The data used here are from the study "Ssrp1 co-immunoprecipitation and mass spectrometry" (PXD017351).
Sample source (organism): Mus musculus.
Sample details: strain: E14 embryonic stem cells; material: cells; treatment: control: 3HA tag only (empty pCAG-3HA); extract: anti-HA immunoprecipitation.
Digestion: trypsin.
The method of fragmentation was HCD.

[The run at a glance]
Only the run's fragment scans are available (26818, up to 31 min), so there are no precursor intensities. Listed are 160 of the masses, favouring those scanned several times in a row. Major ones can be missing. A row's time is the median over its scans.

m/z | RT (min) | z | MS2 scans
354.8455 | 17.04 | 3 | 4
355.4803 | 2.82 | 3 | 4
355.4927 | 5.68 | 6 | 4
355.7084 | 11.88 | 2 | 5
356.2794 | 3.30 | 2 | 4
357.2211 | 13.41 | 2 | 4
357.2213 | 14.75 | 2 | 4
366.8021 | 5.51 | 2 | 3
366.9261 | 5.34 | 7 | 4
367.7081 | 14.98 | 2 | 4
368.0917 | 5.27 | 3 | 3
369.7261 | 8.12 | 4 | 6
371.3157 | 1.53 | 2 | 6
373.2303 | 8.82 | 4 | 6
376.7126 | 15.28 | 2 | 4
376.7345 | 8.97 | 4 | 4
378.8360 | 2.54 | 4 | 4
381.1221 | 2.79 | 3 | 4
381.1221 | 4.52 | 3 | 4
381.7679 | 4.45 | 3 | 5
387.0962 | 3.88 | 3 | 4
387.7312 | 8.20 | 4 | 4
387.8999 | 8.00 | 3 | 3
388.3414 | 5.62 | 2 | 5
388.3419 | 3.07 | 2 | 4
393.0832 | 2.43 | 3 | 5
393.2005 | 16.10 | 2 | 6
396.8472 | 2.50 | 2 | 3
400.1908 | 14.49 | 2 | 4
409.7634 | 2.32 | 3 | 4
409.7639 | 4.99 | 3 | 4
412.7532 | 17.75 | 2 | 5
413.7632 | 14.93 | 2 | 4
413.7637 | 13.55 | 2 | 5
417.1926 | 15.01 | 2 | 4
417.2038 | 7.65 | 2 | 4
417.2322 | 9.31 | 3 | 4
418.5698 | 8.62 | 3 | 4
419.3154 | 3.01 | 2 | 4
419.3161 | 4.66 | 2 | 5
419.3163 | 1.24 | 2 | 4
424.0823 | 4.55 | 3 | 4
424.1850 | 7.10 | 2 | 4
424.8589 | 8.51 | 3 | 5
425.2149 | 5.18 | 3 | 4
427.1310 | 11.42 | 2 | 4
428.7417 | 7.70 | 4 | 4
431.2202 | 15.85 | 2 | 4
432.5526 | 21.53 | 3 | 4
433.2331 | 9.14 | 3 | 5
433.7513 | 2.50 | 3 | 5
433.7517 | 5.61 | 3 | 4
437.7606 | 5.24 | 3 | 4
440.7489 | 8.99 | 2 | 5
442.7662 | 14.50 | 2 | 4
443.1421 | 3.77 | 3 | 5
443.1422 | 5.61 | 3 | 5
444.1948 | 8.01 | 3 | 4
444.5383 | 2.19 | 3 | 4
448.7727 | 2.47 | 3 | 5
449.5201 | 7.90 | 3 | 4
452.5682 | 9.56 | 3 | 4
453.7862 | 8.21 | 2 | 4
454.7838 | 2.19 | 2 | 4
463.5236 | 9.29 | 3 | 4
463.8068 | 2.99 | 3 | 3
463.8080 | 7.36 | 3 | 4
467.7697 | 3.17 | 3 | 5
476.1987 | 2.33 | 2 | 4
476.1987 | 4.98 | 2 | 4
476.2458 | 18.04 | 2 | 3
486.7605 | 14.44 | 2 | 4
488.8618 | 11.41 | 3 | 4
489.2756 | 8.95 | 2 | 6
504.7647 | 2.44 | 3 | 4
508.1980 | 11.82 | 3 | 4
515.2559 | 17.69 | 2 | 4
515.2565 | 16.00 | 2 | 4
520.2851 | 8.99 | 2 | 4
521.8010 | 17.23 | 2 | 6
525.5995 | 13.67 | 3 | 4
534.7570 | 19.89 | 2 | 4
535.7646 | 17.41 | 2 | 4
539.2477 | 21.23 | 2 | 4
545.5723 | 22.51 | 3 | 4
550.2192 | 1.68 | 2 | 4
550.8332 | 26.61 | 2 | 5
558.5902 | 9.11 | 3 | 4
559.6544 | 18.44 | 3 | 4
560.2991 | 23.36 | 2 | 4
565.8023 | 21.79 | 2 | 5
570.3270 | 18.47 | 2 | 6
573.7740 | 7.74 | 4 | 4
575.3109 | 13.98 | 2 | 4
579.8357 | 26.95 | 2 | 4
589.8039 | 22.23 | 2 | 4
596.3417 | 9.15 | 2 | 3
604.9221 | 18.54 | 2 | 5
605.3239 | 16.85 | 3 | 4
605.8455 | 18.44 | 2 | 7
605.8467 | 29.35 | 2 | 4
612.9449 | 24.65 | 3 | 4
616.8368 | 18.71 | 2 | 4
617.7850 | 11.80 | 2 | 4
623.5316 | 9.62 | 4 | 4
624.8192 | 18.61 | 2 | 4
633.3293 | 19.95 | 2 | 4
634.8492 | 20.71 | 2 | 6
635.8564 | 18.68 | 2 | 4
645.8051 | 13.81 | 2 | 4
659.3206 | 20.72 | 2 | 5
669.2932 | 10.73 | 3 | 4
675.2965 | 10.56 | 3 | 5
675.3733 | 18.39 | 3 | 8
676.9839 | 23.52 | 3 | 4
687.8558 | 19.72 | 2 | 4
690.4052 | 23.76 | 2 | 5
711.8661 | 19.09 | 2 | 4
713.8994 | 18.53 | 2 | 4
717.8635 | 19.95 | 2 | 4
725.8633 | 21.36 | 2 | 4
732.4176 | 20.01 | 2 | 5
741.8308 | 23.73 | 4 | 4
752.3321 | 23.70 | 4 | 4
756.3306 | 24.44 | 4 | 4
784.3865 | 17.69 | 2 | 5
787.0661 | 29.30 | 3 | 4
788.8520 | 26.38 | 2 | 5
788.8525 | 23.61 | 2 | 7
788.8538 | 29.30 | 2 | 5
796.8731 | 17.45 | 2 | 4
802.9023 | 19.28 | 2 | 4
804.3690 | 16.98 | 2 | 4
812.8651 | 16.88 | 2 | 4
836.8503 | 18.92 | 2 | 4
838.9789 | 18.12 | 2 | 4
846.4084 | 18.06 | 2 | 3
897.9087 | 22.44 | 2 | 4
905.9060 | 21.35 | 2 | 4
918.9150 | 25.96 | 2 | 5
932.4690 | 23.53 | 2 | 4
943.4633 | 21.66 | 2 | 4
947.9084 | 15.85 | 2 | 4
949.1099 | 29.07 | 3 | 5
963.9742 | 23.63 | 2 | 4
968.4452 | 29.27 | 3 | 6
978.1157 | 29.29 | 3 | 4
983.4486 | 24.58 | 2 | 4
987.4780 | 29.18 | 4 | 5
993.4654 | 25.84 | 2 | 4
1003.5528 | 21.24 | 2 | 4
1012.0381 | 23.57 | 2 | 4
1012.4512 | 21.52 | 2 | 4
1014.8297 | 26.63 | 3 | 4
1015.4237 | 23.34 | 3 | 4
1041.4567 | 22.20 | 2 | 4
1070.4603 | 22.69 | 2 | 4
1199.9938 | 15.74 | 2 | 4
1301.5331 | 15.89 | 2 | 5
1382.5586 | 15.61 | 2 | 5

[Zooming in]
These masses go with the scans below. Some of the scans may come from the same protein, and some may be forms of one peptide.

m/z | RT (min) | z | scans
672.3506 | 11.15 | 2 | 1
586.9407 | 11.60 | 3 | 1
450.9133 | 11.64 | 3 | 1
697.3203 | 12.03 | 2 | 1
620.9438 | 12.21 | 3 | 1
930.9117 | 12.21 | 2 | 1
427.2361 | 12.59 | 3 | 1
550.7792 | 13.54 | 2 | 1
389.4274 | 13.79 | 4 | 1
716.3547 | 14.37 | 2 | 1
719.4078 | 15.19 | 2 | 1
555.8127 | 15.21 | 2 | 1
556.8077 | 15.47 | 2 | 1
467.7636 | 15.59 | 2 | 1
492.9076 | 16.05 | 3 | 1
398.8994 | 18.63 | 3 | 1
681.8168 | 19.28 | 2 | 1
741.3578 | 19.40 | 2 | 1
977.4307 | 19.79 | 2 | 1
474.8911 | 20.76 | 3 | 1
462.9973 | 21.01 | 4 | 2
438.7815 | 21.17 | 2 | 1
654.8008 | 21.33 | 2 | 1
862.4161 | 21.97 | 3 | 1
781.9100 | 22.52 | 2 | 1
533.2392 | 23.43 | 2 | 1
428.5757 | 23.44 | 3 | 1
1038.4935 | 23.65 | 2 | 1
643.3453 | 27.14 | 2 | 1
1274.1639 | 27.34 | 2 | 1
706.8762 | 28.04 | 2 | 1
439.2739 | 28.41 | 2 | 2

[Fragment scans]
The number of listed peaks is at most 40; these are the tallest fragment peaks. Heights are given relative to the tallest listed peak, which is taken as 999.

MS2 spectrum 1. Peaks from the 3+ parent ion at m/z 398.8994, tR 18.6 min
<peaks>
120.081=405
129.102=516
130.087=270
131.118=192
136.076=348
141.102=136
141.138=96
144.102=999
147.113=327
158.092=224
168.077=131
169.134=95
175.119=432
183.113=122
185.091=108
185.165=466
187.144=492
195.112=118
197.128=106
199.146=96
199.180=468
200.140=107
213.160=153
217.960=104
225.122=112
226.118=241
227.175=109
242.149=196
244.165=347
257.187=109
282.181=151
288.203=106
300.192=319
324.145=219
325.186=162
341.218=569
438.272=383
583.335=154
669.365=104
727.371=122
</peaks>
Explained peaks: 175.12 = y1 +R, 288.20 = y2 +I, 242.15 = b2 +QI, 438.27 = b4 +PV, 158.09 = y1-NH3, 225.12 = b2-NH3
Top hit: QIPVESVPGIR (70%)
Protein: Histone acetyltransferase KAT2A (Kat2a, Q9JHD2), if the peptide is right

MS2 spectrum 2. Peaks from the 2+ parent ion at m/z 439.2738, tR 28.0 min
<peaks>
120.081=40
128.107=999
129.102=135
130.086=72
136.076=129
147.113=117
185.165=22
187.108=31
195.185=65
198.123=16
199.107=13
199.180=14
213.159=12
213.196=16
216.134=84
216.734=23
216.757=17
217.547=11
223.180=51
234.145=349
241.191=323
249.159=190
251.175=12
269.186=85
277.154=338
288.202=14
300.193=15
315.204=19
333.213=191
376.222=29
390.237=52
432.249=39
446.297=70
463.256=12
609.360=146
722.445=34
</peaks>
Explained peaks: 147.11 = y1 +K, 234.15 = y2 +S, 333.21 = y3 +V, 446.30 = y4 +L, 609.36 = y5 +Y, 722.45 = y6 +I, 269.19 = b2 +(+42.01)-LI, 432.25 = b3 +Y, 129.10 = y1-H2O, 130.09 = y1-NH3, 216.13 = y2-H2O, 315.20 = y3-H2O, 251.18 = b2-H2O, 128.11 = a1, 241.19 = a2, 185.17 = internal LV-CO, 187.11 = internal VS, 213.16 = internal LV, 249.16 = internal IY-CO, 277.15 = internal IY, 300.19 = internal LVS, 376.22 = internal YLV, 390.24 = internal IYL, 463.26 = internal YLVS, 136.08 = imm(Y)
Top hit: (+42.01)-LIYLVSK (90%)
Protein: Igk protein (Igk, Q58EU8)

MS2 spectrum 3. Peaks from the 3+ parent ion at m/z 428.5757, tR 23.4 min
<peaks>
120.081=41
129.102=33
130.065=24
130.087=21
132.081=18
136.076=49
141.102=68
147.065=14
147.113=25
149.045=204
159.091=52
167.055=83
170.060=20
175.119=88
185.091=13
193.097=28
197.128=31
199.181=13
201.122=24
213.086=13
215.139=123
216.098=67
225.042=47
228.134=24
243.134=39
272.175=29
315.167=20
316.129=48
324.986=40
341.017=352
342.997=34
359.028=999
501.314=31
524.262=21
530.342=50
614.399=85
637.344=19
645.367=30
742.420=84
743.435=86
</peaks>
Explained peaks: 175.12 = y1 +R, 530.34 = y5, 645.37 = y6 +D, 742.42 = y7 +P, 272.18 = a2, 159.09 = imm(W)
Top hit: IWEIPDGGLKR (90%)
Protein: Coronin-2B (Coro2b, Q8BH44)

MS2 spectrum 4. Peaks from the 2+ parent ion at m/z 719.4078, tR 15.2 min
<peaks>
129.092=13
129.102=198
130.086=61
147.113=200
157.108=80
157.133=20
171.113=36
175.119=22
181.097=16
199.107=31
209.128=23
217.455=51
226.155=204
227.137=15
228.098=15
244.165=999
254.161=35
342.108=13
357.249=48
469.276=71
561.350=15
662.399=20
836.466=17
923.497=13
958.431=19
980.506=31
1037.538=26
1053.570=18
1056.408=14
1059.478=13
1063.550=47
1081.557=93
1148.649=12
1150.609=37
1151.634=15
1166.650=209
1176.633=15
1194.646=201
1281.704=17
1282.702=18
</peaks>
Explained peaks: 147.11 = y1 +K, 244.17 = y2 +P, 357.25 = y3 +L, 1281.70 = y13, 254.16 = b2 +RP, 561.35 = b5 +PPL, 662.40 = b6 +T, 836.47 = b8 +SS, 923.50 = b9 +S, 980.51 = b10 +G, 1081.56 = b11 +T, 1194.65 = b12 +L, 129.10 = y1-H2O, 130.09 = y1-NH3, 226.16 = y2-H2O, 227.14 = y2-NH3, 1166.65 = y12-H2O, 1063.55 = b11-H2O, 1176.63 = b12-H2O, 1053.57 = a11, 1282.70 = y13 isotope
Top hit: RPPPLTSSSGTLPK (99%)
Protein: POC1 centriolar protein homolog A (Poc1a, Q8JZX3)

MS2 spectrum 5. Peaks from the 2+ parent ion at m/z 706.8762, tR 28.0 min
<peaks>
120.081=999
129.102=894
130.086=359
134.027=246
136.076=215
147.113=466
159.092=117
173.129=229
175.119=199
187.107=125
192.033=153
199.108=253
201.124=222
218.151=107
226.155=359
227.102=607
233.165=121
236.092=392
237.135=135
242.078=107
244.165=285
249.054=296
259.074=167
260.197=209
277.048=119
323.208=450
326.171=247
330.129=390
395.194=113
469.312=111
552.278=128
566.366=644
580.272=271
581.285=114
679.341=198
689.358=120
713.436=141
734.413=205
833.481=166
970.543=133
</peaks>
Explained peaks: 147.11 = y1 +K, 260.20 = y2 +L, 734.41 = y6, 833.48 = y7 +V, 970.54 = y8 +H, 330.13 = b3 +VDD, 580.27 = b5 +IH, 679.34 = b6 +V, 129.10 = y1-H2O, 130.09 = y1-NH3, 187.11 = a2, 552.28 = a5
Top hit: VDDIHVIC[+58.0055]SLLK (90%)
Protein: Rac GTPase-activating protein 1 (Racgap1, Q9WVM1)

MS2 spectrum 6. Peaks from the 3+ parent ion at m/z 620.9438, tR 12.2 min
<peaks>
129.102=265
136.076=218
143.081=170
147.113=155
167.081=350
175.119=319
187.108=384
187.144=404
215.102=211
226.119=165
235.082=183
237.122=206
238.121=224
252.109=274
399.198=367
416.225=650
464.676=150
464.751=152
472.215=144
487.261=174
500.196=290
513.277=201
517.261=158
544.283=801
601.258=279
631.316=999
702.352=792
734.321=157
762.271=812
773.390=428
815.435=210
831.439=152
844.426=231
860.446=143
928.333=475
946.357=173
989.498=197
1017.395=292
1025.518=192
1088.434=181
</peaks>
Explained peaks: 175.12 = y1 +R, 416.23 = y4 +PGS, 487.26 = y5 +A, 544.28 = y6 +G, 631.32 = y7 +S, 702.35 = y8 +A, 773.39 = y9 +A, 844.43 = y10 +A, 472.22 = b4, 601.26 = b5 +E, 762.27 = b6 +C[+58.0055], 946.36 = b8 +PS, 1017.40 = b9 +A, 1088.43 = b10 +A, 399.20 = y4-NH3, 464.68 = b8-H2O^2, 500.20 = b9-H2O^2, 143.08 = internal AA, 226.12 = internal GAP
Top hit: RAEDEC[+58.0055]PSAAAASGAPGSR (90%)
Protein: PRKC apoptosis WT1 regulator protein (Pawr, Q925B0)

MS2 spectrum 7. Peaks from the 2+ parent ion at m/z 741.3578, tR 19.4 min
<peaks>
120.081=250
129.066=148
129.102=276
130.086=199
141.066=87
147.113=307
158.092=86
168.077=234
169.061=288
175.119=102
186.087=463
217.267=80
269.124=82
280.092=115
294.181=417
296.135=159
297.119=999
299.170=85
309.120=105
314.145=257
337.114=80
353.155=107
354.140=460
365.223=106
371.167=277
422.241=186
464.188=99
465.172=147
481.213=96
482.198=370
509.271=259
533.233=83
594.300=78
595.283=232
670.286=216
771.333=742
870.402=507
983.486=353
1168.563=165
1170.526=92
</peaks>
Explained peaks: 147.11 = y1 +K, 294.18 = y2 +F, 422.24 = y4 +GA, 509.27 = y5 +S, 670.29 = y6 +C[+58.0055], 771.33 = y7 +T, 870.40 = y8 +V, 983.49 = y9 +L, 1168.56 = y11 +GQ, 186.09 = b2 +QG, 314.15 = b3 +Q, 371.17 = b4 +G, 129.10 = y1-H2O, 130.09 = y1-NH3, 168.08 = b2-H2O, 169.06 = b2-NH3, 296.14 = b3-H2O, 297.12 = b3-NH3, 353.16 = b4-H2O, 354.14 = b4-NH3, 481.21 = b5-H2O, 482.20 = b5-NH3, 594.30 = b6-H2O, 595.28 = b6-NH3, 1170.53 = b12-H2O, 158.09 = a2, 129.07 = internal GA, 299.17 = internal GQL, 120.08 = imm(F)
Top hit: QGQGQLVTC[+58.0055]SGAFK (90%)
Protein: DNA damage-binding protein 1 (Ddb1, Q3U1J4)

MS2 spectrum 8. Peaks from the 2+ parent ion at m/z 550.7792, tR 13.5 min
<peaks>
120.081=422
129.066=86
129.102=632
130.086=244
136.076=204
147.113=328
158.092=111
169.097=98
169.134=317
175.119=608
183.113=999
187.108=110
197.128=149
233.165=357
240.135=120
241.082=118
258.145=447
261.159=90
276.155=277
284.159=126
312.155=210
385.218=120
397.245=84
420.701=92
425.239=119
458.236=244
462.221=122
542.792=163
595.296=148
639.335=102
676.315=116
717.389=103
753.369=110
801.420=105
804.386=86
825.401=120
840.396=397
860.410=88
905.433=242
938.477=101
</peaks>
Explained peaks: 175.12 = y1 +R, 458.24 = y4 +GPE, 595.30 = y5 +H, 753.37 = y7 +GT, 840.40 = y8 +S, 420.70 = y8^2, 261.16 = b2 +LF, 158.09 = y1-NH3, 233.17 = a2, 120.08 = imm(F)
Top hit: LFSGTHGPER (99%)
Protein: Mediator of DNA damage checkpoint protein 1 (Mdc1, Q5PSV9)

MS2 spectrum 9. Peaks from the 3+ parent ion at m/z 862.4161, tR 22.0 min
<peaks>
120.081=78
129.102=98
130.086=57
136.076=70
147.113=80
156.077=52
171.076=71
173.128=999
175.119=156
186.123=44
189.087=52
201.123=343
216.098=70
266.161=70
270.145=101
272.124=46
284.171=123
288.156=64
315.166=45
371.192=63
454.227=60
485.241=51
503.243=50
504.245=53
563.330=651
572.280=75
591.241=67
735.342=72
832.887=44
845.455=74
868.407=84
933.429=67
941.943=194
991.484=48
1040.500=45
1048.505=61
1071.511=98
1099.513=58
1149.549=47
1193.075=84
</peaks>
Explained peaks: 147.11 = y1 +K, 284.17 = y2 +H, 572.28 = y5 +SSN, 735.34 = y6 +Y, 832.89 = y14^2, 868.41 = y15^2 +A, 941.94 = y16^2 +F, 991.48 = y17^2 +V, 1048.51 = y18^2 +N, 1149.55 = y20^2 +TT, 201.12 = b2 +SL, 288.16 = b3 +S, 129.10 = y1-H2O, 130.09 = y1-NH3, 266.16 = y2-H2O, 933.43 = y16-NH3^2, 270.15 = b3-H2O, 371.19 = b4-H2O, 173.13 = a2, 171.08 = internal ST-H2O, 189.09 = internal ST, 216.10 = internal TN, 315.17 = internal TNV, 120.08 = imm(F), 136.08 = imm(Y)
Top hit: SLSTTNVFAC[+58.0055]SDRPTVIYSSNHK (90%)
Protein: DNA damage-binding protein 1 (Ddb1, Q3U1J4)

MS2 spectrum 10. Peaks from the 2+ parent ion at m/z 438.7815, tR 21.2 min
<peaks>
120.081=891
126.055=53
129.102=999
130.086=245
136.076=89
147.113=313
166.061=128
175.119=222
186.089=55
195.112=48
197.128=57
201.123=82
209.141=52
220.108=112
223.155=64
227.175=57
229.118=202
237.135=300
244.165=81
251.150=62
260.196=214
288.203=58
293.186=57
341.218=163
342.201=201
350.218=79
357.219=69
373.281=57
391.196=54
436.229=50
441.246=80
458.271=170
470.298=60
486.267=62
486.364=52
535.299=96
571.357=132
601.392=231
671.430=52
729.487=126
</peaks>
Explained peaks: 147.11 = y1 +K, 260.20 = y2 +L, 373.28 = y3 +L, 486.36 = y4 +L, 601.39 = y5 +D, 729.49 = y6 +K, 391.20 = b3 +FKD, 129.10 = y1-H2O, 130.09 = y1-NH3, 486.27 = b4-H2O, 342.20 = internal DLL, 470.30 = internal KDLL, 120.08 = imm(F)
Top hit: FKDLLLK (99%)
Protein: Rac GTPase-activating protein 1 (Racgap1, Q9WVM1)

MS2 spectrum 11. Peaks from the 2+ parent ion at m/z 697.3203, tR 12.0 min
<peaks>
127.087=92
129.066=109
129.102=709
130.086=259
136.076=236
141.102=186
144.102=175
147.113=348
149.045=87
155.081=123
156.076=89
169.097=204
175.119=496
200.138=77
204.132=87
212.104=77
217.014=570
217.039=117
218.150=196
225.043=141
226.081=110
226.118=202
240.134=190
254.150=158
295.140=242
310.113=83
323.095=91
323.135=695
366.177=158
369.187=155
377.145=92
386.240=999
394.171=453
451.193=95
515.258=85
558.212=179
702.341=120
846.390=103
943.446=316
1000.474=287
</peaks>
Explained peaks: 147.11 = y1 +K, 218.15 = y2 +A, 386.24 = y4 +PA, 702.34 = y8, 846.39 = y10 +GS, 943.45 = y11 +P, 1000.47 = y12 +G, 226.08 = b2 +(-17.03)-QN, 323.14 = b3 +P, 394.17 = b4 +A, 451.19 = b5 +G, 129.10 = y1-H2O, 130.09 = y1-NH3, 200.14 = y2-H2O, 377.15 = b4-NH3, 295.14 = a3, 366.18 = a4, 127.09 = internal GP-CO, 129.07 = internal AG, 141.10 = internal PA-CO, 155.08 = internal GP, 169.10 = internal PA, 212.10 = internal NP, 226.12 = internal PAG, 240.13 = internal PAA
Top hit: (-17.03)-QNPAGPGSSGGDPAAK (99%)
Protein: PRKC apoptosis WT1 regulator protein (Pawr, Q925B0)

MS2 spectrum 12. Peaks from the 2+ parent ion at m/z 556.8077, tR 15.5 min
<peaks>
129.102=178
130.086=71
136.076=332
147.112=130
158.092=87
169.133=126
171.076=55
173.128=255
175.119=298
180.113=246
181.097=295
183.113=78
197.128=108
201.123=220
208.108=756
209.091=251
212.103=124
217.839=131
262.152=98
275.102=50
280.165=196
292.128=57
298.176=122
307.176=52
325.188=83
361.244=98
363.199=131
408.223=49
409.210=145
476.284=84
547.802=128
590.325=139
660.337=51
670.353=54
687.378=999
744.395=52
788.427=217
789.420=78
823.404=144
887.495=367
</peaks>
Explained peaks: 175.12 = y1 +R, 262.15 = y2 +S, 363.20 = y3 +T, 476.28 = y4 +L, 590.33 = y5 +N, 687.38 = y6 +P, 788.43 = y7 +T, 887.50 = y8 +V, 325.19 = b3 +QPV, 158.09 = y1-NH3, 670.35 = y6-NH3, 208.11 = b2-H2O, 209.09 = b2-NH3, 307.18 = b3-H2O, 408.22 = b4-H2O, 409.21 = b4-NH3, 547.80 = p-H2O^2, 169.13 = internal PV-CO, 173.13 = internal VT-CO, 183.11 = internal VT-H2O, 197.13 = internal PV, 201.12 = internal VT, 212.10 = internal PN, 280.17 = internal PVT-H2O, 298.18 = internal PVT
Top hit: QPVTPNLTSR (99%)
Protein: Mediator of DNA damage checkpoint protein 1 (Mdc1, Q5PSV9)

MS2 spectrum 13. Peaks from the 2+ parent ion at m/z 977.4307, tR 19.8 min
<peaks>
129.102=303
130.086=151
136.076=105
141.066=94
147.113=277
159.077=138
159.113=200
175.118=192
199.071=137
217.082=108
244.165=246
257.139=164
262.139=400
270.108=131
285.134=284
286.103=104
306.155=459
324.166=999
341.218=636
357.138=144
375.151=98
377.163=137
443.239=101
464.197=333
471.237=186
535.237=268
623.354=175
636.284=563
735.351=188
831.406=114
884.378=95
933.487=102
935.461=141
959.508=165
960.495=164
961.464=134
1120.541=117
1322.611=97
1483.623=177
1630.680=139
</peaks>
Explained peaks: 147.11 = y1 +K, 262.14 = y2 +D, 377.16 = y3 +D, 464.20 = y4 +S, 535.24 = y5 +A, 636.28 = y6 +T, 735.35 = y7 +V, 935.46 = y9 +SL, 1120.54 = y11 +GQ, 1322.61 = y13 +SD, 1483.62 = y14 +C[+58.0055], 1630.68 = y15 +F, 884.38 = y16^2 +H, 324.17 = b3 +SVH, 471.24 = b4 +F, 129.10 = y1-H2O, 130.09 = y1-NH3, 831.41 = y8-NH3, 306.16 = b3-H2O, 159.11 = a2, 443.24 = a4, 141.07 = internal AS-H2O, 159.08 = internal AS, 257.14 = internal HF-CO, 285.13 = internal HF, 375.15 = internal TASD
Top hit: SVHFC[+58.0055]SDGQSLVTASDDK (90%)
Protein: POC1 centriolar protein homolog A (Poc1a, Q8JZX3)

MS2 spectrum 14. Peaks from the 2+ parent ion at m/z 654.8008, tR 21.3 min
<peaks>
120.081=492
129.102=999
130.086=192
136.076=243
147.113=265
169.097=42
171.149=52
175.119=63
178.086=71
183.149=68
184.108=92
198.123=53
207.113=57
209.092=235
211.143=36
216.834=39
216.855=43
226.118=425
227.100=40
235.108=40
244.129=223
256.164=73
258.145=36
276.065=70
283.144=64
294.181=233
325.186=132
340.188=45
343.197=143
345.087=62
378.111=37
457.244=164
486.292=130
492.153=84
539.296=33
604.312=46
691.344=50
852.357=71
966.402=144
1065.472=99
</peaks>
Explained peaks: 147.11 = y1 +K, 294.18 = y2 +F, 604.31 = y4 +FY, 691.34 = y5 +S, 966.40 = y7 +NC[+58.0055], 1065.47 = y8 +V, 244.13 = b2 +DK, 343.20 = b3 +V, 457.24 = b4 +N, 852.36 = b7 +C[+58.0055]SF, 129.10 = y1-H2O, 130.09 = y1-NH3, 226.12 = b2-H2O, 227.10 = b2-NH3, 325.19 = b3-H2O, 207.11 = internal SF-CO, 235.11 = internal SF, 276.07 = internal NC[+58.0055], 120.08 = imm(F), 136.08 = imm(Y)
Top hit: DKVNC[+58.0055]SFYFK (90%)
Protein: Splicing factor U2AF 35 kDa subunit (U2af1, Q9D883) (or a close relative)

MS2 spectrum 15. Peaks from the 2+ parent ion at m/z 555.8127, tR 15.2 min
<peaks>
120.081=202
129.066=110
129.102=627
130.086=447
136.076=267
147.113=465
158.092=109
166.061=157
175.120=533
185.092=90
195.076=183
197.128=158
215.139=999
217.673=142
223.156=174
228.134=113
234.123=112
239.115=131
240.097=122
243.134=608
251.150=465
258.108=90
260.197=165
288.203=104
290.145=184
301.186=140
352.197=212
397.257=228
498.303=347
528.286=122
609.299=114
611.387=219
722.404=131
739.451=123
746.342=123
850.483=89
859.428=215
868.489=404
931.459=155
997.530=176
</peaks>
Explained peaks: 147.11 = y1 +K, 260.20 = y2 +I, 397.26 = y3 +H, 498.30 = y4 +T, 611.39 = y5 +I, 739.45 = y6 +Q, 868.49 = y7 +E, 997.53 = y8 +E, 243.13 = b2 +LE, 129.10 = y1-H2O, 130.09 = y1-NH3, 850.48 = y7-H2O, 215.14 = a2, 223.16 = internal HI-CO, 239.12 = internal TH, 240.10 = internal EQ-H2O, 251.15 = internal HI, 258.11 = internal EQ, 352.20 = internal ITH
Top hit: LEEQITHIK (99%)
Protein: HAUS augmin-like complex subunit 3 (Haus3, Q8QZX2)

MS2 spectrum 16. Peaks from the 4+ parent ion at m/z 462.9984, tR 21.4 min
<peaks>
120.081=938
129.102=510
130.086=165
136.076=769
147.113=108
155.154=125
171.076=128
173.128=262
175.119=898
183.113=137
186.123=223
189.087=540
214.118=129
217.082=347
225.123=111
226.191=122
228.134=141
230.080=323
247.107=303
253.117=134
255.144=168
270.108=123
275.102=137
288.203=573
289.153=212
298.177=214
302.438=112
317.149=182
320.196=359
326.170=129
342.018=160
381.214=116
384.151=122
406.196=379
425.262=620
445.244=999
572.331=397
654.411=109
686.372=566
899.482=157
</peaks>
Explained peaks: -
Top hit: no confident match

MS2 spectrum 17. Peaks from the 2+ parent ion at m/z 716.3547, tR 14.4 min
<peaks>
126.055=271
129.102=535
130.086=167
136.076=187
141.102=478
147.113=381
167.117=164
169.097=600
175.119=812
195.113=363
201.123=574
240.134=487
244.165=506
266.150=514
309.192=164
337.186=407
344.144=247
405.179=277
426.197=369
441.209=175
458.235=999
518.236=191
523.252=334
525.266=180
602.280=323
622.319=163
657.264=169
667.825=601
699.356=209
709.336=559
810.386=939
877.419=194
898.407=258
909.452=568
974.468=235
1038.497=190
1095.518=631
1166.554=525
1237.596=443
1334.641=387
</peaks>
Explained peaks: 147.11 = y1 +K, 909.45 = y7, 1038.50 = y8 +E, 1095.52 = y9 +G, 1166.55 = y10 +A, 169.10 = b2 +AP, 266.15 = b3 +P, 337.19 = b4 +A, 523.25 = b6 +GE, 129.10 = y1-H2O, 130.09 = y1-NH3, 877.42 = b9-H2O, 141.10 = a2, 309.19 = a4
Top hit: APPAGEDTRQFDK (80%); alternatively PAPAGEDTRQFDK (10%)
These differ by one swap of neighbours.
Protein: Tripartite motif-containing protein 72 (Trim72, Q1XH17), if the peptide is right

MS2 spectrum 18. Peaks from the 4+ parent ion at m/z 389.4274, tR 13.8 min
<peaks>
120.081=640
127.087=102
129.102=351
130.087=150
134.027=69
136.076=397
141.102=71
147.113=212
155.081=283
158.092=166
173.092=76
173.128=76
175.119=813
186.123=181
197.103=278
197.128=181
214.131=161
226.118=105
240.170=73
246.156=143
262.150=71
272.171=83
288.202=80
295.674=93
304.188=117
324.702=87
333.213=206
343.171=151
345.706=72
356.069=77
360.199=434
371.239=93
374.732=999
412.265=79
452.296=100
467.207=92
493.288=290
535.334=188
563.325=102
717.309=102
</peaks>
Explained peaks: 175.12 = y1 +R, 246.16 = y2 +A, 360.20 = y3 +N, 717.31 = b6, 158.09 = y1-NH3, 343.17 = y3-NH3, 186.12 = a2, 120.08 = imm(F)
Top hit: NVHDNHFC[+58.0055]AVNAR (90%)
Protein: Coronin-2B (Coro2b, Q8BH44)

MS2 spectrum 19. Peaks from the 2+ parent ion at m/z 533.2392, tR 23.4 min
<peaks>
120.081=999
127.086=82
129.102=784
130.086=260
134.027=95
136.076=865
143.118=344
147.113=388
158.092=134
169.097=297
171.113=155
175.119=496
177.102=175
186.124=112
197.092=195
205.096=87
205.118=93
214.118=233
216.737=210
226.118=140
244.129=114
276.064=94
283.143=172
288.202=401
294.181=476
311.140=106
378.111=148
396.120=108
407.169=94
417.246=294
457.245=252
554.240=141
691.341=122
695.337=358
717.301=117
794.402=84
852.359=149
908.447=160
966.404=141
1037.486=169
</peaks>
Relative to scan 14, the neutral mass is about 243.12 Da lighter. Shared peaks include scan 14's y1, y2, y5 and y7. Moved by the same mass: scan 14's b4 to 214.12 (b2 here).
Explained peaks: 147.11 = y1 +K, 294.18 = y2 +F, 457.25 = y3 +Y, 691.34 = y5 +SF, 852.36 = y6 +C[+58.0055], 966.40 = y7 +N, 214.12 = b2 +VN, 129.10 = y1-H2O, 130.09 = y1-NH3, 197.09 = b2-NH3, 186.12 = a2, 276.06 = internal NC[+58.0055], 283.14 = internal FY-CO, 311.14 = internal FY, 378.11 = internal C[+58.0055]SF-H2O, 396.12 = internal C[+58.0055]SF, 120.08 = imm(F), 136.08 = imm(Y)
Top hit: VNC[+58.0055]SFYFK (90%)
Protein: Splicing factor U2AF 35 kDa subunit (U2af1, Q9D883) (or a close relative)
Probably mixed in: LGFDKENVYDELR, charge 3, m/z 533.27; its peaks: 171.11 = b2, 175.12 = y1, 288.20 = y2, 417.25 = y3, 695.34 = y5, 794.40 = y6, 908.45 = y7, 1037.49 = y8

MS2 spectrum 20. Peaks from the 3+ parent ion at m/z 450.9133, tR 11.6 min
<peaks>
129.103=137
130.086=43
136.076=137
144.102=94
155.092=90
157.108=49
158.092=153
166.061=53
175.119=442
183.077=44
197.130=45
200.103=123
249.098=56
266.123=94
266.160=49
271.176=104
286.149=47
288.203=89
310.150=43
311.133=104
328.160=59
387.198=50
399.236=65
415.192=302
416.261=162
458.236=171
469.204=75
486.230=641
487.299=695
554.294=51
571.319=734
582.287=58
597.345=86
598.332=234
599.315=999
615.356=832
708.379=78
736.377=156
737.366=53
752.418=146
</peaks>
Explained peaks: 175.12 = y1 +R, 288.20 = y2 +L, 416.26 = y3 +Q, 487.30 = y4 +A, 615.36 = y5 +Q, 752.42 = y6 +H, 286.15 = b2 +RE, 415.19 = b3 +E, 486.23 = b4 +A, 599.32 = b5 +I, 736.38 = b6 +H, 157.11 = y1-H2O, 158.09 = y1-NH3, 271.18 = y2-NH3, 399.24 = y3-NH3, 598.33 = y5-NH3, 469.20 = b4-NH3, 582.29 = b5-NH3, 387.20 = a3, 458.24 = a4, 571.32 = a5, 708.38 = a6, 200.10 = internal QA, 266.12 = internal HQ, 328.16 = internal QAQ
Top hit: REEAIHQAQLR (99%)
Protein: Outer dense fiber protein 2 (Odf2, A3KGV1)

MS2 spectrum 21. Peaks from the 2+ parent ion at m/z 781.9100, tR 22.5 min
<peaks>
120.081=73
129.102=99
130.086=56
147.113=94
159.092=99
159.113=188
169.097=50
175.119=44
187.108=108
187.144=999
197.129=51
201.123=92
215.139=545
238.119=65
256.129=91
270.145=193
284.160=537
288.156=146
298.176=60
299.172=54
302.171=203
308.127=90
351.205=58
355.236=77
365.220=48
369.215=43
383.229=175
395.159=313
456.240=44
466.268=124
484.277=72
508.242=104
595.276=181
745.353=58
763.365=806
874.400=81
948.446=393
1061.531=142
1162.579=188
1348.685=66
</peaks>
Explained peaks: 147.11 = y1 +K, 308.13 = y2 +C[+58.0055], 395.16 = y3 +S, 508.24 = y4 +I, 595.28 = y5 +S, 763.37 = y7 +PA, 948.45 = y9 +GQ, 1061.53 = y10 +I, 1162.58 = y11 +T, 1348.69 = y13 +SV, 215.14 = b2 +TL, 302.17 = b3 +S, 129.10 = y1-H2O, 130.09 = y1-NH3, 745.35 = y7-H2O, 874.40 = y8-NH3, 197.13 = b2-H2O, 284.16 = b3-H2O, 383.23 = b4-H2O, 484.28 = b5-H2O, 187.14 = a2, 159.11 = internal SV-CO, 169.10 = internal PA, 187.11 = internal SV, 201.12 = internal LS, 238.12 = internal PAS-H2O, 256.13 = internal PAS, 270.15 = internal SVT-H2O, 288.16 = internal SVT, 299.17 = internal IGQ, 369.22 = internal PASI
Top hit: TLSVTIGQPASISC[+58.0055]K (90%)
Protein: Igk protein (Igk, Q58EU8)

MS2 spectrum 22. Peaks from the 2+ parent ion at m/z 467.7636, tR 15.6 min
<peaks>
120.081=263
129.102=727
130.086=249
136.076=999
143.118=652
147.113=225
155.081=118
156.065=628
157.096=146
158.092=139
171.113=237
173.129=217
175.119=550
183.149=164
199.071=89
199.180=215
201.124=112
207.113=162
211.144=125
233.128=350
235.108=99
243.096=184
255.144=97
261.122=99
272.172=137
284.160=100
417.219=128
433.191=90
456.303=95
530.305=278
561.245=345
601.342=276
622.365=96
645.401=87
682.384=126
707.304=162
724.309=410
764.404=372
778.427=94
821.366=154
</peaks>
Explained peaks: 175.12 = y1 +R, 417.22 = y3 +NQ, 530.31 = y4 +L, 601.34 = y5 +A, 764.40 = y6 +Y, 171.11 = b2 +AV, 158.09 = y1-NH3, 143.12 = a2, 136.08 = imm(Y)
Top hit: AVYALNQR (90%)
Protein: Pro-Pol-dUTPase polyprotein (pro-pol-dUTPase, V9H0W7)

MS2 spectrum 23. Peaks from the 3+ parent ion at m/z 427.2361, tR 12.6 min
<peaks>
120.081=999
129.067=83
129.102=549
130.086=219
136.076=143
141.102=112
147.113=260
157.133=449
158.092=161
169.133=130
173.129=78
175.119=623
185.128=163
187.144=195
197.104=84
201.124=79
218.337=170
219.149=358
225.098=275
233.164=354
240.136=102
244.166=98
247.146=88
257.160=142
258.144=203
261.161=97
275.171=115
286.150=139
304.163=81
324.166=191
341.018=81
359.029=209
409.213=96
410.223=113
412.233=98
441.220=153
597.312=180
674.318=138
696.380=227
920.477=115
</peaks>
Explained peaks: 147.11 = y1 +K, 275.17 = y2 +Q, 412.23 = y3 +H, 597.31 = y5 +NA, 696.38 = y6 +V, 920.48 = y8 +SH, 261.16 = b2 +IF, 129.10 = y1-H2O, 130.09 = y1-NH3, 257.16 = y2-H2O, 258.14 = y2-NH3, 233.16 = a2, 324.17 = internal VSH, 120.08 = imm(F)
Top hit: IFVSHVNAHQK (99%)
Protein: Pro-Pol-dUTPase polyprotein (pro-pol-dUTPase, V9H0W7)

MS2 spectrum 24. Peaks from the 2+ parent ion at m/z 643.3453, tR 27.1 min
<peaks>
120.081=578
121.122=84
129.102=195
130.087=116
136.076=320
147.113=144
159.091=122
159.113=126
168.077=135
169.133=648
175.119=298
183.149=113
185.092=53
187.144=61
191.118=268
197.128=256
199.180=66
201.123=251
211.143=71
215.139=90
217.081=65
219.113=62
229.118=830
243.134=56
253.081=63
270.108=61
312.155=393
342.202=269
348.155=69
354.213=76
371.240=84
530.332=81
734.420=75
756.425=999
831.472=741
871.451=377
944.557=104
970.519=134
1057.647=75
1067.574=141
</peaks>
Explained peaks: 175.12 = y1 +R, 530.33 = y4 +LLE, 756.43 = y6 +PE, 871.45 = y7 +D, 970.52 = y8 +V, 1067.57 = y9 +P, 219.11 = b2 +AF, 191.12 = a2, 312.16 = internal PVD, 120.08 = imm(F)
Top hit: AFPVDPELLER (99%)
Protein: Embryonal Fyn-associated substrate (Efs, Q64355)

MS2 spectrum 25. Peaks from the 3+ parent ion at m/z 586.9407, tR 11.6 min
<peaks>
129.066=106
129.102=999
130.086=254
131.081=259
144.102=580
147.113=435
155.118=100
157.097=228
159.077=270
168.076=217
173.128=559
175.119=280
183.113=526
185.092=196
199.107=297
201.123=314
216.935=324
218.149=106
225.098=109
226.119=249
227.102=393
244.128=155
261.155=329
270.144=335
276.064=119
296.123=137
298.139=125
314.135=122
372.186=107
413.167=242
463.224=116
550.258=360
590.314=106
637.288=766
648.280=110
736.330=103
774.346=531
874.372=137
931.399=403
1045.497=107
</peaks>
Explained peaks: 147.11 = y1 +K, 261.16 = y2 +N, 131.08 = y2^2, 648.28 = y5 +EEE, 874.37 = y7 +PE, 931.40 = y8 +G, 736.33 = y13^2, 201.12 = b2 +LS, 129.10 = y1-H2O, 130.09 = y1-NH3, 244.13 = y2-NH3, 372.19 = y3-H2O, 183.11 = b2-H2O, 270.14 = b3-H2O, 173.13 = a2, 296.12 = internal SPE-H2O, 298.14 = internal PEA, 314.14 = internal SPE, 413.17 = internal PEAD
Top hit: LSSPEADKGPEEEENK (90%)
Protein: Homeobox protein NANOG (Nanog, Q80Z64)

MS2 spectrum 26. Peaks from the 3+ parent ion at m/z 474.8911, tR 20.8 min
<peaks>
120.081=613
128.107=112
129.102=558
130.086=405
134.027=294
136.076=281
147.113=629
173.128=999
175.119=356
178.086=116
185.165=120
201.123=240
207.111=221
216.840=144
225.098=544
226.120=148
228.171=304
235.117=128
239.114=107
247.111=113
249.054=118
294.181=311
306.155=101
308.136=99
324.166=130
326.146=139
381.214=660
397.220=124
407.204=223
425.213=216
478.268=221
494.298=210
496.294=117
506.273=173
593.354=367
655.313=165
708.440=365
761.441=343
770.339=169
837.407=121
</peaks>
Explained peaks: 147.11 = y1 +K, 294.18 = y2 +F, 381.21 = y3 +S, 494.30 = y4 +L, 655.31 = y5 +C[+58.0055], 770.34 = y6 +D, 324.17 = b3 +VSH, 425.21 = b4 +T, 129.10 = y1-H2O, 130.09 = y1-NH3, 306.16 = b3-H2O, 407.20 = b4-H2O, 506.27 = b5-H2O, 397.22 = a4, 308.14 = internal SHT-H2O, 326.15 = internal SHT, 120.08 = imm(F)
Top hit: VSHTVEDC[+58.0055]LSFK (90%)
Protein: Complement C3 (C3, Q2UVX4, Bos taurus), a common contaminant

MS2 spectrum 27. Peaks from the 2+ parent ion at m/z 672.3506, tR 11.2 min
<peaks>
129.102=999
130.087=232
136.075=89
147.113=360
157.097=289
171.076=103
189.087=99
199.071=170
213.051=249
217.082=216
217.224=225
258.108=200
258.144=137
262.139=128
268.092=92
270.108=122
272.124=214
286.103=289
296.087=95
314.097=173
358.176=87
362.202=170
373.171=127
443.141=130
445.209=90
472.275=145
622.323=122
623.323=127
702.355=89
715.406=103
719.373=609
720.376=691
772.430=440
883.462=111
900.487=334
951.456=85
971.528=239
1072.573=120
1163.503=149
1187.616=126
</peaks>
Explained peaks: 147.11 = y1 +K, 262.14 = y2 +D, 472.28 = y4 +PL, 715.41 = y6 +SR, 772.43 = y7 +G, 900.49 = y8 +Q, 971.53 = y9 +A, 1072.57 = y10 +T, 157.10 = b2 +GV, 272.12 = b3 +D, 373.17 = b4 +T, 130.09 = y1-NH3, 883.46 = y8-NH3, 951.46 = b10-H2O, 129.10 = a2, 189.09 = internal DT-CO, 199.07 = internal DT-H2O, 217.08 = internal DT
Top hit: GVDTAQGSRPLDK (99%)
Protein: Embryonal Fyn-associated substrate (Efs, Q64355)

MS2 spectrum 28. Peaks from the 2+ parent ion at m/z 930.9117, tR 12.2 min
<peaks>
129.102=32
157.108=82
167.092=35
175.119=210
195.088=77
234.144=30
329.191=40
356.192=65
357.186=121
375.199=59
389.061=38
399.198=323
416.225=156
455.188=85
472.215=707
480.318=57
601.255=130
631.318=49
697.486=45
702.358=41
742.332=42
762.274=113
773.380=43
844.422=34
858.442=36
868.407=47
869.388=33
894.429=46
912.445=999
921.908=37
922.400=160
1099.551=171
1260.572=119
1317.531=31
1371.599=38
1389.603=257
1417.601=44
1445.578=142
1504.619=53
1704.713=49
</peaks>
Same neutral mass as scan 6, in a different charge state and at about the same time. Shared peaks include scan 6's b5, b6, y1, y4, y7, y8, y9 and y10.
Explained peaks: 175.12 = y1 +R, 416.23 = y4 +PGS, 631.32 = y7 +SGA, 702.36 = y8 +A, 773.38 = y9 +A, 844.42 = y10 +A, 1099.55 = y13 +PSA, 1260.57 = y14 +C[+58.0055], 1389.60 = y15 +E, 1504.62 = y16 +D, 1704.71 = y18 +AE, 357.19 = b3 +RAE, 472.22 = b4 +D, 601.26 = b5 +E, 762.27 = b6 +C[+58.0055], 1317.53 = b13, 1445.58 = b15 +GA, 157.11 = y1-H2O, 399.20 = y4-NH3, 1371.60 = y15-H2O, 455.19 = b4-NH3, 329.19 = a3, 1417.60 = a15, 921.91 = p-H2O^2, 922.40 = p-NH3^2
Top hit: RAEDEC[+58.0055]PSAAAASGAPGSR (90%)
Protein: PRKC apoptosis WT1 regulator protein (Pawr, Q925B0)

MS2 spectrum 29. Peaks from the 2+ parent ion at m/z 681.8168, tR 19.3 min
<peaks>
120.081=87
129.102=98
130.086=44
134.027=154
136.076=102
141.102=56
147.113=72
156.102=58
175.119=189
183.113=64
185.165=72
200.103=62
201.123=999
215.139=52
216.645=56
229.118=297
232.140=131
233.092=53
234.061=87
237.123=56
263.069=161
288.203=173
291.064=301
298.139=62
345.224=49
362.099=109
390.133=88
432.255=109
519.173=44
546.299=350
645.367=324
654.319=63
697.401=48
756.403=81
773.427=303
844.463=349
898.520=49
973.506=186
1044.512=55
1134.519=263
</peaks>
Explained peaks: 175.12 = y1 +R, 232.14 = y2 +G, 345.22 = y3 +L, 432.26 = y4 +S, 546.30 = y5 +N, 645.37 = y6 +V, 773.43 = y7 +Q, 844.46 = y8 +A, 973.51 = y9 +E, 1134.52 = y10 +C[+58.0055], 229.12 = b2 +DI, 390.13 = b3 +C[+58.0055], 519.17 = b4 +E, 756.40 = y7-NH3, 201.12 = a2, 200.10 = internal AQ, 263.07 = internal C[+58.0055]E-CO, 291.06 = internal C[+58.0055]E, 362.10 = internal C[+58.0055]EA
Top hit: DIC[+58.0055]EAQVNSLGR (90%)
Protein: Complement C3 (C3, Q2UVX4, Bos taurus), a common contaminant

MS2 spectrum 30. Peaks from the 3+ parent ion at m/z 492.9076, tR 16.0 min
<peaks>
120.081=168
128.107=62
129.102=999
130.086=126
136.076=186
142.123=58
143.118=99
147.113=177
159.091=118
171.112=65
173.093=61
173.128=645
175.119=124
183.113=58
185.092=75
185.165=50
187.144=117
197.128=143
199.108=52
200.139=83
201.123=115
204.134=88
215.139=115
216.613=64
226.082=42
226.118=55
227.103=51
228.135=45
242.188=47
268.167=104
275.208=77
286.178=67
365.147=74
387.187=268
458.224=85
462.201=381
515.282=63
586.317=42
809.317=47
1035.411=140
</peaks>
Explained peaks: 147.11 = y1 +K, 204.13 = y2 +G, 365.15 = y3 +C[+58.0055], 462.20 = y4 +P, 809.32 = y7 +SC[+58.0055]V, 1035.41 = y9 +PE, 201.12 = b2 +TV, 129.10 = y1-H2O, 130.09 = y1-NH3, 183.11 = b2-H2O, 173.13 = a2
Top hit: TVIKPESC[+58.0055]VPC[+58.0055]GK (90%)
Protein: Rac GTPase-activating protein 1 (Racgap1, Q9WVM1)

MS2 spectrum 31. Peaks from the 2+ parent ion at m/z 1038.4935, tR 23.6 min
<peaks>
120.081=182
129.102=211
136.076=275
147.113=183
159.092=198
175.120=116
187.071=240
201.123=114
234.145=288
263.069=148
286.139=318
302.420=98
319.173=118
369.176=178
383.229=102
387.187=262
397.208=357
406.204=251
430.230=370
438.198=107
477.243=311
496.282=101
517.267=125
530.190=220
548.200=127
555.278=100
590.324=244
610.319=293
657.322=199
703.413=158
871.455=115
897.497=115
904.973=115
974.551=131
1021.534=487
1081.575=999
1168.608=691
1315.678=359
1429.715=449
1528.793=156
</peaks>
Explained peaks: 175.12 = y1 +R, 319.17 = y3 +GS, 406.20 = y4 +S, 477.24 = y5 +A, 590.32 = y6 +L, 703.41 = y7 +L, 897.50 = y9 +GH, 1081.58 = y11 +PS, 1168.61 = y12 +S, 1315.68 = y13 +F, 1429.72 = y14 +N, 1528.79 = y15 +V, 187.07 = b2 +DA, 286.14 = b3 +V, 387.19 = b4 +T, 548.20 = b5 +C[+58.0055], 369.18 = b4-H2O, 530.19 = b5-H2O, 201.12 = internal VT, 263.07 = internal TC[+58.0055], 120.08 = imm(F)
Top hit: DAVTC[+58.0055]VNFSPSGHLLASGSR (90%)
Protein: POC1 centriolar protein homolog A (Poc1a, Q8JZX3)

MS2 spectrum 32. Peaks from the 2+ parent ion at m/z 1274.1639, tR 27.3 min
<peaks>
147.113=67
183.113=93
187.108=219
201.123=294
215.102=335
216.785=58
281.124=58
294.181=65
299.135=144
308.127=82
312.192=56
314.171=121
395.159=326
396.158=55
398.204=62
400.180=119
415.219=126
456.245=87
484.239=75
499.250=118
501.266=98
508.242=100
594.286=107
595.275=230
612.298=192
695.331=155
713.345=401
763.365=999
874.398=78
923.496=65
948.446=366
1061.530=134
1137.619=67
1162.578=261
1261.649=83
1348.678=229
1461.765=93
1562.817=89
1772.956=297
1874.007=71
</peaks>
Against scan 21, this peptide measures about 984.51 Da heavier. The peaks in common include scan 21's y3, y4, y5, y7, y9, y10, y11 and y13.
Explained peaks: 147.11 = y1 +K, 308.13 = y2 +C[+58.0055], 395.16 = y3 +S, 508.24 = y4 +I, 595.28 = y5 +S, 763.37 = y7 +PA, 948.45 = y9 +GQ, 1061.53 = y10 +I, 1162.58 = y11 +T, 1261.65 = y12 +V, 1348.68 = y13 +S, 1461.77 = y14 +L, 1562.82 = y15 +T, 1772.96 = y17 +PL, 1874.01 = y18 +T, 215.10 = b2 +DV, 314.17 = b3 +V, 874.40 = y8-NH3, 187.11 = a2, 183.11 = internal LS-H2O, 201.12 = internal LS, 294.18 = internal TPL-H2O, 312.19 = internal TPL, 456.25 = internal PASIS
Top hit: DVVMTQTPLTLSVTIGQPASISC[+58.0055]K (90%)
Protein: Igk protein (Igk, Q58EU8)

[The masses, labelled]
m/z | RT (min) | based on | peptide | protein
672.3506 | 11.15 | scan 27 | GVDTAQGSRPLDK | Efs
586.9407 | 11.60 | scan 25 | LSSPEADKGPEEEENK | Nanog
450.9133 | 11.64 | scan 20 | REEAIHQAQLR | Odf2
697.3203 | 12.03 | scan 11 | (-17.03)-QNPAGPGSSGGDPAAK | Pawr
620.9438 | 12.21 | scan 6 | RAEDEC[+58.0055]PSAAAASGAPGSR | Pawr
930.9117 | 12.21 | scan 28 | RAEDEC[+58.0055]PSAAAASGAPGSR | Pawr
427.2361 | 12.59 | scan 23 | IFVSHVNAHQK | pro-pol-dUTPase
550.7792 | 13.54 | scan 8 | LFSGTHGPER | Mdc1
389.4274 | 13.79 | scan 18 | NVHDNHFC[+58.0055]AVNAR | Coro2b
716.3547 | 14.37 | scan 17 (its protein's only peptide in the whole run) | APPAGEDTRQFDK (uncertain) | Trim72, if the peptide is right (rests on one peptide)
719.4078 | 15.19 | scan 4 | RPPPLTSSSGTLPK | Poc1a
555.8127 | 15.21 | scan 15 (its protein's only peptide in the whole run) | LEEQITHIK | Haus3 (rests on one peptide)
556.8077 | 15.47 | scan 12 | QPVTPNLTSR | Mdc1
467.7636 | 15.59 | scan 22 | AVYALNQR | pro-pol-dUTPase
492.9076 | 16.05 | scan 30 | TVIKPESC[+58.0055]VPC[+58.0055]GK | Racgap1
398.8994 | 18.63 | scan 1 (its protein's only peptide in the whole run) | QIPVESVPGIR (uncertain) | Kat2a, if the peptide is right (rests on one peptide)
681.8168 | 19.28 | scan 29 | DIC[+58.0055]EAQVNSLGR | C3 of Bos taurus, a contaminant
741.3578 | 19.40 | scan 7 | QGQGQLVTC[+58.0055]SGAFK | Ddb1
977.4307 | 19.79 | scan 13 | SVHFC[+58.0055]SDGQSLVTASDDK | Poc1a
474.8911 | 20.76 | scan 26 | VSHTVEDC[+58.0055]LSFK | C3 of Bos taurus, a contaminant
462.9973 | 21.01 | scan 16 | unlabelled | -
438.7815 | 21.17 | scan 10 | FKDLLLK | Racgap1
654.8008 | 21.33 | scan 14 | DKVNC[+58.0055]SFYFK | U2af1 (or a close relative)
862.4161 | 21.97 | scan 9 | SLSTTNVFAC[+58.0055]SDRPTVIYSSNHK | Ddb1
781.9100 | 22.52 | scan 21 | TLSVTIGQPASISC[+58.0055]K | Igk
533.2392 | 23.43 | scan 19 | VNC[+58.0055]SFYFK | U2af1 (or a close relative)
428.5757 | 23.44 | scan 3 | IWEIPDGGLKR | Coro2b
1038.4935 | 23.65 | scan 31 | DAVTC[+58.0055]VNFSPSGHLLASGSR | Poc1a
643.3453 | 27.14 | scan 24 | AFPVDPELLER | Efs
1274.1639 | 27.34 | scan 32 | DVVMTQTPLTLSVTIGQPASISC[+58.0055]K | Igk
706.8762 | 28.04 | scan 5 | VDDIHVIC[+58.0055]SLLK | Racgap1
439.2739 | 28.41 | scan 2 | (+42.01)-LIYLVSK | Igk

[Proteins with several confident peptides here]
- Scans 2, 21 and 32: 3 peptides of Igk protein (Igk, Q58EU8). These scans cover residues 21-44 and 72-78 of its 239 residues.
- Scans 3 and 18: 2 peptides of Coronin-2B (Coro2b, Q8BH44). These scans cover residues 39-51 and 114-124 of its 480 residues.
- Scans 4, 13 and 31: 3 peptides of POC1 centriolar protein homolog A (Poc1a, Q8JZX3). These scans cover residues 62-81, 108-125 and 314-327 of its 405 residues.
- Scans 5, 10 and 30: 3 peptides of Rac GTPase-activating protein 1 (Racgap1, Q9WVM1). These scans cover residues 55-61, 294-306 and 413-424 of its 628 residues.
- Scans 6, 11 and 28: 2 peptides of PRKC apoptosis WT1 regulator protein (Pawr, Q925B0). These scans cover residues 31-46 and 99-117 of its 333 residues.
- Scans 7 and 9: 2 peptides of DNA damage-binding protein 1 (Ddb1, Q3U1J4). These scans cover residues 370-383 and 643-665 of its 1140 residues.
- Scans 8 and 12: 2 peptides of Mediator of DNA damage checkpoint protein 1 (Mdc1, Q5PSV9). These scans cover residues 36-45 and 1231-1240 of its 1707 residues.
- Scans 14 and 19: 2 peptides of Splicing factor U2AF 35 kDa subunit (U2af1, Q9D883). These scans cover residues 14-23 of its 239 residues. Each could also come from a close relative.
- Scans 22 and 23: 2 peptides of Pro-Pol-dUTPase polyprotein (pro-pol-dUTPase, V9H0W7). These scans cover residues 728-738 and 962-969 of its 1182 residues.
- Scans 24 and 27: 2 peptides of Embryonal Fyn-associated substrate (Efs, Q64355). These scans cover residues 387-410 of its 560 residues.
- Scans 26 and 29: 2 peptides of Complement C3 (C3, Q2UVX4, Bos taurus), a common contaminant. These scans cover residues 1155-1166 and 1449-1460 of its 1661 residues.